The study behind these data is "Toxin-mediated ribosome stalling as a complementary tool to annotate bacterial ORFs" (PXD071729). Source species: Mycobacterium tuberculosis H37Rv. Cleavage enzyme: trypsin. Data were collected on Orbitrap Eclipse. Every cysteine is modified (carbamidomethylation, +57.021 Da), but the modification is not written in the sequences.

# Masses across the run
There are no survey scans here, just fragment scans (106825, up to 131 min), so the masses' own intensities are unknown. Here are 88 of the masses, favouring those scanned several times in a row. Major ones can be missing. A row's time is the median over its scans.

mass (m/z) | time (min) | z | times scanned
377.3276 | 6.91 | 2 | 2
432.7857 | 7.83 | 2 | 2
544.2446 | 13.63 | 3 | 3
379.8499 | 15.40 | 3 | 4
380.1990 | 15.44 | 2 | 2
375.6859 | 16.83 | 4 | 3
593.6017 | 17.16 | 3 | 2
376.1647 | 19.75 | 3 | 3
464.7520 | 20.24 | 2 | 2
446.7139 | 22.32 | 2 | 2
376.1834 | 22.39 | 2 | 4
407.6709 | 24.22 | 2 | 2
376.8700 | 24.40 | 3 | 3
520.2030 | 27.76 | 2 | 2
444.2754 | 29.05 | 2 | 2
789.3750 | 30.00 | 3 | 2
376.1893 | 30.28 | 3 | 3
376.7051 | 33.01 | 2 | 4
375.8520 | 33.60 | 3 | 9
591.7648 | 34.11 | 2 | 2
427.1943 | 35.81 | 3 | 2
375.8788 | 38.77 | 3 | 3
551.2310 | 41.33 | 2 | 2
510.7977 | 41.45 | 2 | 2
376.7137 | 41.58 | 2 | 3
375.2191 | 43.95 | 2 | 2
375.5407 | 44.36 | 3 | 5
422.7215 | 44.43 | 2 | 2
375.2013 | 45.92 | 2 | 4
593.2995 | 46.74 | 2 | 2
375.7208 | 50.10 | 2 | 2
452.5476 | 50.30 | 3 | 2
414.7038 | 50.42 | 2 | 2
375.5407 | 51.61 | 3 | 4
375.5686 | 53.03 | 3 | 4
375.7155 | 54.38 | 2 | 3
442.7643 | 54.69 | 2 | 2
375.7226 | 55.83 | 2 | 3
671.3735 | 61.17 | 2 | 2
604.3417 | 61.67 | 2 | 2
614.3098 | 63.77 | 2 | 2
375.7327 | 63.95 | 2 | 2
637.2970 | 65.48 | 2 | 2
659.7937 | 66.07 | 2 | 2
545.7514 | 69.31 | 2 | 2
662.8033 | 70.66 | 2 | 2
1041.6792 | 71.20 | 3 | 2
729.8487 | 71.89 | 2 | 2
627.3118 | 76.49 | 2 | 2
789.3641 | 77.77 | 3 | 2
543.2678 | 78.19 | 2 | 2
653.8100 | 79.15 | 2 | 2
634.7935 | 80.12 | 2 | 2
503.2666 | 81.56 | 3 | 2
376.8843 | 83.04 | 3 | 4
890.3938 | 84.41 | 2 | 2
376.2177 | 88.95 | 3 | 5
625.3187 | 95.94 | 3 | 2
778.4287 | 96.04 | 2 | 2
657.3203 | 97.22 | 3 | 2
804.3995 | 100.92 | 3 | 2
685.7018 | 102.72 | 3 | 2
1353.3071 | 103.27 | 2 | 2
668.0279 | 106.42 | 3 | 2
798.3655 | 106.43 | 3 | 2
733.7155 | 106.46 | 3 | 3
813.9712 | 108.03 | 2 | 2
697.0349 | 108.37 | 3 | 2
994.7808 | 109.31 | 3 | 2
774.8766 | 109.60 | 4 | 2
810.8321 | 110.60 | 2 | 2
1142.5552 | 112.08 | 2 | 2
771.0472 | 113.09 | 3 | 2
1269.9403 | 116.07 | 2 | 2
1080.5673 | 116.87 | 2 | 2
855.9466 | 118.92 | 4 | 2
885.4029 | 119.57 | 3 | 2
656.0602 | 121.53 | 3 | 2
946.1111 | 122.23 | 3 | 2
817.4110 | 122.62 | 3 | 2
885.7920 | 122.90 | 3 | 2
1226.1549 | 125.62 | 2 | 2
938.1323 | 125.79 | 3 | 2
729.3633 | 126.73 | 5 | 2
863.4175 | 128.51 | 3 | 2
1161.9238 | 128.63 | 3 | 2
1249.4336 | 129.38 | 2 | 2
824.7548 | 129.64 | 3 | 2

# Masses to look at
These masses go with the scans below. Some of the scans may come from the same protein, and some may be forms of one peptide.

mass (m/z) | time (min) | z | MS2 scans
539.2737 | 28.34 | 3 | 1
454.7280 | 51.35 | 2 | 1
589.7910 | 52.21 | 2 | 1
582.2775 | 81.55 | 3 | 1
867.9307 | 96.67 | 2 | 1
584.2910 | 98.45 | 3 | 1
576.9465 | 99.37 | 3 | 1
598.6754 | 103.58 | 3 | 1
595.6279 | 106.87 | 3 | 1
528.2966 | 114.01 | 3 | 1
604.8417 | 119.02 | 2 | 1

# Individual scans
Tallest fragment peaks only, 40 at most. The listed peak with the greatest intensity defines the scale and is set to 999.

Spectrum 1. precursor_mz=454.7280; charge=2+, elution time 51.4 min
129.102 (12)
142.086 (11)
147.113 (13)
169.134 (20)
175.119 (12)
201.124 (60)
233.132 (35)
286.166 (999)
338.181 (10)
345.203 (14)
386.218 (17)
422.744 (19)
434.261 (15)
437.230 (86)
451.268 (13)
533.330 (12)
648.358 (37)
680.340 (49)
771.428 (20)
Suggested sequence: DLNDLYR - 70%; alternatively DINDIYR - 20%
Source protein: DNA-directed RNA polymerase subunit beta' (rpoC, P9WGY7) (or a close relative)
Annotation for the first candidate:
175.12	y1 +R
338.18	y2 +Y
451.27	y3 +L
680.34	y5 +ND
201.12	a2

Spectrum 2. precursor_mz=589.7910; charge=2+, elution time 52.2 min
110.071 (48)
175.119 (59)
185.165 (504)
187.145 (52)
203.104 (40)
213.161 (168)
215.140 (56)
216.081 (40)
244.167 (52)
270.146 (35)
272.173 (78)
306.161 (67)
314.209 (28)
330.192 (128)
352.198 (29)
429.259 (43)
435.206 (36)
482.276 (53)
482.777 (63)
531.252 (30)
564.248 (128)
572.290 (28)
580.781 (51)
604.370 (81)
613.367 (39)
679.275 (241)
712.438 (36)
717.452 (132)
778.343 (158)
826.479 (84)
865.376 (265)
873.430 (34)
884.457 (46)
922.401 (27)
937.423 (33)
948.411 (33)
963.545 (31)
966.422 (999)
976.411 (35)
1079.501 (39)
Suggested sequence: VITSVDEEMR - 99%
Source protein: DNA-directed RNA polymerase subunit beta' (rpoC, P9WGY7)
Annotation:
175.12	y1 +R
306.16	y2 +M
435.21	y3 +E
564.25	y4 +E
679.28	y5 +D
778.34	y6 +V
865.38	y7 +S
966.42	y8 +T
1079.50	y9 +I
213.16	b2 +VI
314.21	b3 +T
873.43	b8
948.41	y8-H2O
531.25	y9-H2O 2+
185.17	a2
580.78	parent-H2O 2+
187.15	internal-IT-CO
215.14	internal-IT

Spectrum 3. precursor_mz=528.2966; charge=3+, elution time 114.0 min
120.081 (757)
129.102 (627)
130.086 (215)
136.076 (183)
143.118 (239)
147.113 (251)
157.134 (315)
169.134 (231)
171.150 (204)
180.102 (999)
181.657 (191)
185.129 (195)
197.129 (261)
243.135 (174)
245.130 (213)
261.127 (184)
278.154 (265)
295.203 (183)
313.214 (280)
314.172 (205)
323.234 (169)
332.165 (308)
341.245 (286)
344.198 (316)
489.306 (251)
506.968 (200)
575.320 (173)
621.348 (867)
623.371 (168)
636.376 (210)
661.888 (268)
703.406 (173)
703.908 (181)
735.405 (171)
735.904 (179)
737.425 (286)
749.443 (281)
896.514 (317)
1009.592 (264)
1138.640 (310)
Suggested sequence: LM(+15.99)ALELFKPFVMK - 99%
Source protein: DNA-directed RNA polymerase subunit beta' (rpoC, P9WGY7)
Annotation:
147.11	y1 +K
278.15	y2 +M
621.35	y5 +PFV
749.44	y6 +K
896.51	y7 +F
1009.59	y8 +L
1138.64	y9 +E
661.89	y11 2+ +AL
735.41	y12 2+ +M(+15.99)
261.13	b2 +LM(+15.99)
332.17	b3 +A
129.10	y1-H2O
130.09	y1-NH3
703.41	y12-CH4SO 2+
197.13	b2-CH4SO
506.97	parent-CH4SO 3+
314.17	internal-ALE
344.20	internal-PFV
120.08	immonium F
703.91	y12-CH4SO 2+ isotope
735.90	y12 2+ isotope

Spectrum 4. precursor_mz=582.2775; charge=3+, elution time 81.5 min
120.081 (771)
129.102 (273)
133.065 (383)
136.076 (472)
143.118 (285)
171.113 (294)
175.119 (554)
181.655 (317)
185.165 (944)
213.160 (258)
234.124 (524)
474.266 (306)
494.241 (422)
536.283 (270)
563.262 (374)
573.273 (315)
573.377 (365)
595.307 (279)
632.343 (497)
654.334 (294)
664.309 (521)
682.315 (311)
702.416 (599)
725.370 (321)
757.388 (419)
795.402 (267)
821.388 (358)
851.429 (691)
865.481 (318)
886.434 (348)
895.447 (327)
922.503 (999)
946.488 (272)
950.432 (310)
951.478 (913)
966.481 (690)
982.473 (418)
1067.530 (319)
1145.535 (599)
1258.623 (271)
Suggested sequence: HNELSTLEAEM(+15.99)AVER - 90%
Source protein: DNA-directed RNA polymerase subunit beta' (rpoC, P9WGY7)
Annotation:
175.12	y1 +R
474.27	y4 +AVE
821.39	y7 +AEM(+15.99)
950.43	y8 +E
494.24	b4
682.32	b6 +ST
795.40	b7 +L
757.39	y7-CH4SO
886.43	y8-CH4SO
563.26	b5-H2O
664.31	b6-H2O
Probable co-eluting peptide: NFQVIYEQANAHGQK [z=3] - y6 654.33, y7 725.37, y9 982.47, y10 1145.54, y11 1258.62

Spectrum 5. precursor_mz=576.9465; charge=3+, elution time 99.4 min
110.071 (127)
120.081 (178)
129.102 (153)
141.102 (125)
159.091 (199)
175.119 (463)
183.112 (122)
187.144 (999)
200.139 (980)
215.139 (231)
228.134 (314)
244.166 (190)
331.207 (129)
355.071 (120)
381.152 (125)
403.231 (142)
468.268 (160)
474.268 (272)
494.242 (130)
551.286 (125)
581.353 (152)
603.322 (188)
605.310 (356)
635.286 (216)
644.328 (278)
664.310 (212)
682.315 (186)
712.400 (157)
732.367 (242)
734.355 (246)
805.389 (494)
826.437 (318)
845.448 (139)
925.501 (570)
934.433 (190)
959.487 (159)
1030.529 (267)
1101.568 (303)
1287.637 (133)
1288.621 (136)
Relative to scan 4, the neutral mass is about 15.99 Da lighter. Shared peaks include scan 4's b4, b6, y1 and y4. Shifted by that mass: that scan's y7 to 805.39, y8 to 934.43.
Suggested sequence: HNELSTLEAEMAVER - 99%
Source protein: DNA-directed RNA polymerase subunit beta' (rpoC, P9WGY7)
Annotation:
175.12	y1 +R
403.23	y3 +VE
474.27	y4 +A
605.31	y5 +M
734.36	y6 +E
805.39	y7 +A
934.43	y8 +E
381.15	b3 +HNE
494.24	b4 +L
682.32	b6 +ST
664.31	b6-H2O
110.07	immonium H
Probable co-eluting peptide: TLNIWAANLEANKDR [z=3] - b2 215.14, y5 603.32, y6 732.37, y7 845.45, y8 959.49, y9 1030.53, y10 1101.57

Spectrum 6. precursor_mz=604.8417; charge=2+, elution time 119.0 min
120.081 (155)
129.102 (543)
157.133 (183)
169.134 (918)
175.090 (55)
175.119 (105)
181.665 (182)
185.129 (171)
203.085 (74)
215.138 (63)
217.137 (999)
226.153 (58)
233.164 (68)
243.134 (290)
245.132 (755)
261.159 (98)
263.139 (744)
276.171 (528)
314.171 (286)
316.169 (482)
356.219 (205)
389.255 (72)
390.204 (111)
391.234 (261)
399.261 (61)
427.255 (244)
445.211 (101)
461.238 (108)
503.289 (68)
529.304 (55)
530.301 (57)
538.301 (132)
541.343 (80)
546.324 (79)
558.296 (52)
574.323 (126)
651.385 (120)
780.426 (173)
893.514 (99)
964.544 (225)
Suggested sequence: LMALELFKPF - 99%
Source protein: DNA-directed RNA polymerase subunit beta' (rpoC, P9WGY7)
Annotation:
263.14	y2 +PF
391.23	y3 +K
538.30	y4 +F
651.39	y5 +L
780.43	y6 +E
893.51	y7 +L
964.54	y8 +A
245.13	b2 +LM
316.17	b3 +A
558.30	b5 +LE
217.14	a2
530.30	a5
157.13	internal-AL-CO
175.09	internal-MA-CO
185.13	internal-AL
203.09	internal-MA
215.14	internal-LE-CO
226.15	internal-KP
233.16	internal-LF-CO
243.13	internal-LE
261.16	internal-LF
276.17	internal-FK
314.17	internal-ALE
356.22	internal-LEL
389.26	internal-LFK
390.20	internal-ELF
427.26	internal-ALEL
445.21	internal-MALE
503.29	internal-LELF
120.08	immonium F

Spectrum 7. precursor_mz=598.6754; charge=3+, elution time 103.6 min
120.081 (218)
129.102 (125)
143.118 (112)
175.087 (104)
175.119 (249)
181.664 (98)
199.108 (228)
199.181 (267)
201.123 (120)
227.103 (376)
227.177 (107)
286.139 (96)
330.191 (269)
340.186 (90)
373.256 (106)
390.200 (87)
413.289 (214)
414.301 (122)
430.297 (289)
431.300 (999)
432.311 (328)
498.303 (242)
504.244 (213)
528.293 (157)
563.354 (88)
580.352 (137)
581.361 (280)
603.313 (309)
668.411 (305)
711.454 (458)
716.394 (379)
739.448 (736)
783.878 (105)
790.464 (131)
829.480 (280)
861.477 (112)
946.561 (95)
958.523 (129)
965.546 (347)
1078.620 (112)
Suggested sequence: RLIDLGAPEIIVNNEK - 99%
Source protein: DNA-directed RNA polymerase subunit beta' (rpoC, P9WGY7)
Annotation:
390.20	y3 +NEK
504.24	y4 +N
603.31	y5 +V
716.39	y6 +I
829.48	y7 +I
958.52	y8 +E
528.29	y9 2+ +P
498.30	b4
668.41	b6 +LG
739.45	b7 +A
965.55	b9 +PE
1078.62	b10 +I
129.10	y1-H2O
711.45	a7
286.14	internal-DLG
340.19	internal-PEI

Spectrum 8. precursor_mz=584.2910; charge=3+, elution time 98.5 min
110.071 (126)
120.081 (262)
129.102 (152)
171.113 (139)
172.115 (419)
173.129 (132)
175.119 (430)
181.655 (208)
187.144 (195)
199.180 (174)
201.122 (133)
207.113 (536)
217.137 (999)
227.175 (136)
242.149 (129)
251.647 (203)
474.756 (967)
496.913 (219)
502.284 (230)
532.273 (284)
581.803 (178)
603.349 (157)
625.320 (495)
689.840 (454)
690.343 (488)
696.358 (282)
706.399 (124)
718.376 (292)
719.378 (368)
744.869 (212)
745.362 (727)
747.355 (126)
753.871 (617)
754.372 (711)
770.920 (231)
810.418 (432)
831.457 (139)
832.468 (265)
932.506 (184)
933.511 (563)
Suggested sequence: MLQESVDALFDNGRR - 99%
Source protein: DNA-directed RNA polymerase subunit beta' (rpoC, P9WGY7)
Annotation:
175.12	y1 +R
502.28	y4 +NGR
251.65	y4 2+
474.76	y8 2+
532.27	y9 2+ +D
581.80	y10 2+ +V
625.32	y11 2+ +S
689.84	y12 2+ +E
753.87	y13 2+ +Q
810.42	y14 2+ +L
747.36	y6-NH3
744.87	y13-H2O 2+
745.36	y13-NH3 2+
217.14	a2
242.15	internal-LQ
120.08	immonium F
690.34	y12 2+ isotope
754.37	y13 2+ isotope
Probable co-eluting peptide: SFTLDDLSLR [z=2] - y5 603.35, y6 718.38, y7 831.46, y8 932.51

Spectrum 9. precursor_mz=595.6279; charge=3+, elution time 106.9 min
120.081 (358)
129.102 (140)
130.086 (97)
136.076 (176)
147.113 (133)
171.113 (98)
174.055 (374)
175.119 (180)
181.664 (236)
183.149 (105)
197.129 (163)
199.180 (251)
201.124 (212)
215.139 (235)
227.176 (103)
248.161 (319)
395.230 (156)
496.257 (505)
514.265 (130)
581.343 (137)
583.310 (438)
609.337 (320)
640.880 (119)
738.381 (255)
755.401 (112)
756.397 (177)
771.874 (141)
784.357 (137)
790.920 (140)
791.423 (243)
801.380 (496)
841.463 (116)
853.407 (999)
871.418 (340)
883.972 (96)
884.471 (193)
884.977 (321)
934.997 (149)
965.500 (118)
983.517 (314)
Suggested sequence: ELDRLEDIW(+31.99)STFTK - 90%
Source protein: DNA-directed RNA polymerase subunit beta' (rpoC, P9WGY7)
Annotation:
147.11	y1 +K
248.16	y2 +T
395.23	y3 +F
583.31	y5 +ST
801.38	y6 +W(+31.99)
771.87	y12 2+
514.27	b4
756.40	b6 +LE
871.42	b7 +D
129.10	y1-H2O
130.09	y1-NH3
784.36	y6-NH3
496.26	b4-H2O
609.34	b5-H2O
738.38	b6-H2O
853.41	b7-H2O
215.14	a2
120.08	immonium F

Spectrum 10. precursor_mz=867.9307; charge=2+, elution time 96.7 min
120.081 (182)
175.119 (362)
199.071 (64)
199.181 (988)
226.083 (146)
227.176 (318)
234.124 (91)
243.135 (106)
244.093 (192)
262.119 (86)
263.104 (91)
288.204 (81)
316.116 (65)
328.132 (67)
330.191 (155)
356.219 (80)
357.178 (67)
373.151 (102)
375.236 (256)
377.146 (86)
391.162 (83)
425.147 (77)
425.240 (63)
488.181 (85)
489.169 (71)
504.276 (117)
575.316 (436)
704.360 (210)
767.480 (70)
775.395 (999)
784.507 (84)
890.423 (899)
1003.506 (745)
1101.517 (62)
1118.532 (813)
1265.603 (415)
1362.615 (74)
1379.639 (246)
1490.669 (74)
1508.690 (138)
Suggested sequence: LIENFDIDAEAESLR - 99%
Source protein: DNA-directed RNA polymerase subunit beta' (rpoC, P9WGY7)
Annotation:
175.12	y1 +R
288.20	y2 +L
375.24	y3 +S
504.28	y4 +E
575.32	y5 +A
704.36	y6 +E
775.40	y7 +A
890.42	y8 +D
1003.51	y9 +I
1118.53	y10 +D
1265.60	y11 +F
1379.64	y12 +N
1508.69	y13 +E
227.18	b2 +LI
356.22	b3 +E
1101.52	y10-NH3
1362.62	y12-NH3
1490.67	y13-H2O
199.18	a2
226.08	internal-EN-H2O
234.12	internal-NF-CO
243.14	internal-IE
244.09	internal-EN
262.12	internal-NF
263.10	internal-FD
316.12	internal-DAE
357.18	internal-IEN
373.15	internal-ENF-H2O
377.15	internal-NFD
391.16	internal-ENF
120.08	immonium F

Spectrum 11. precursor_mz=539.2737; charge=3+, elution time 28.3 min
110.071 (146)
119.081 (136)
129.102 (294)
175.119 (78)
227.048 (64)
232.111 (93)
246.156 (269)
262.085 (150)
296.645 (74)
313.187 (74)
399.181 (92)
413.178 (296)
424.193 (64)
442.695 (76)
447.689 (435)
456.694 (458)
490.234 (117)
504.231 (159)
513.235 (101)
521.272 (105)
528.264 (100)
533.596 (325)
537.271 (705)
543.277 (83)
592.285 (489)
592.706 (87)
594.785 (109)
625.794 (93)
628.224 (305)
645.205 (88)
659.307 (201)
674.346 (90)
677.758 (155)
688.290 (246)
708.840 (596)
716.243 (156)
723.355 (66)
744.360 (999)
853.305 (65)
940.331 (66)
Suggested sequence: KAVEDQRDGELEAR - 99%
Source protein: DNA-directed RNA polymerase subunit beta' (rpoC, P9WGY7)
Annotation:
175.12	y1 +R
246.16	y2 +A
674.35	y6
537.27	y9 2+ +QRD
594.79	y10 2+ +D
659.31	y11 2+ +E
708.84	y12 2+ +V
744.36	y13 2+ +A
543.28	b5
528.26	y9-H2O 2+
533.60	parent-NH3 3+

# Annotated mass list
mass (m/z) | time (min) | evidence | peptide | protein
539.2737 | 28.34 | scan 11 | KAVEDQRDGELEAR | rpoC
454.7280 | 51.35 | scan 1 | DLNDLYR (I or L uncertain) | rpoC (or a close relative)
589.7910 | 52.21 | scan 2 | VITSVDEEMR | rpoC
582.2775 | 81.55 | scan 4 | HNELSTLEAEM(+15.99)AVER | rpoC
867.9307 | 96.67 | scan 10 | LIENFDIDAEAESLR | rpoC
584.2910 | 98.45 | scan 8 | MLQESVDALFDNGRR | rpoC
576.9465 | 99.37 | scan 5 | HNELSTLEAEMAVER | rpoC
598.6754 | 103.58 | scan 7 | RLIDLGAPEIIVNNEK | rpoC
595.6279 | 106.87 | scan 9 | ELDRLEDIW(+31.99)STFTK | rpoC
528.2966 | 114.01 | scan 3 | LM(+15.99)ALELFKPFVMK | rpoC
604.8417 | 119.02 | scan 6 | LMALELFKPF | rpoC

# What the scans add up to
- Scans 1, 2, 3, 4, 5, 6, 7, 8, 9, 10 and 11: 10 peptides of DNA-directed RNA polymerase subunit beta' (rpoC, P9WGY7). These scans cover residues 135-173, 215-228, 264-278, 339-345, 356-371, 373-387 and 446-458 of its 1316 residues. 1 of the peptides could also come from a close relative.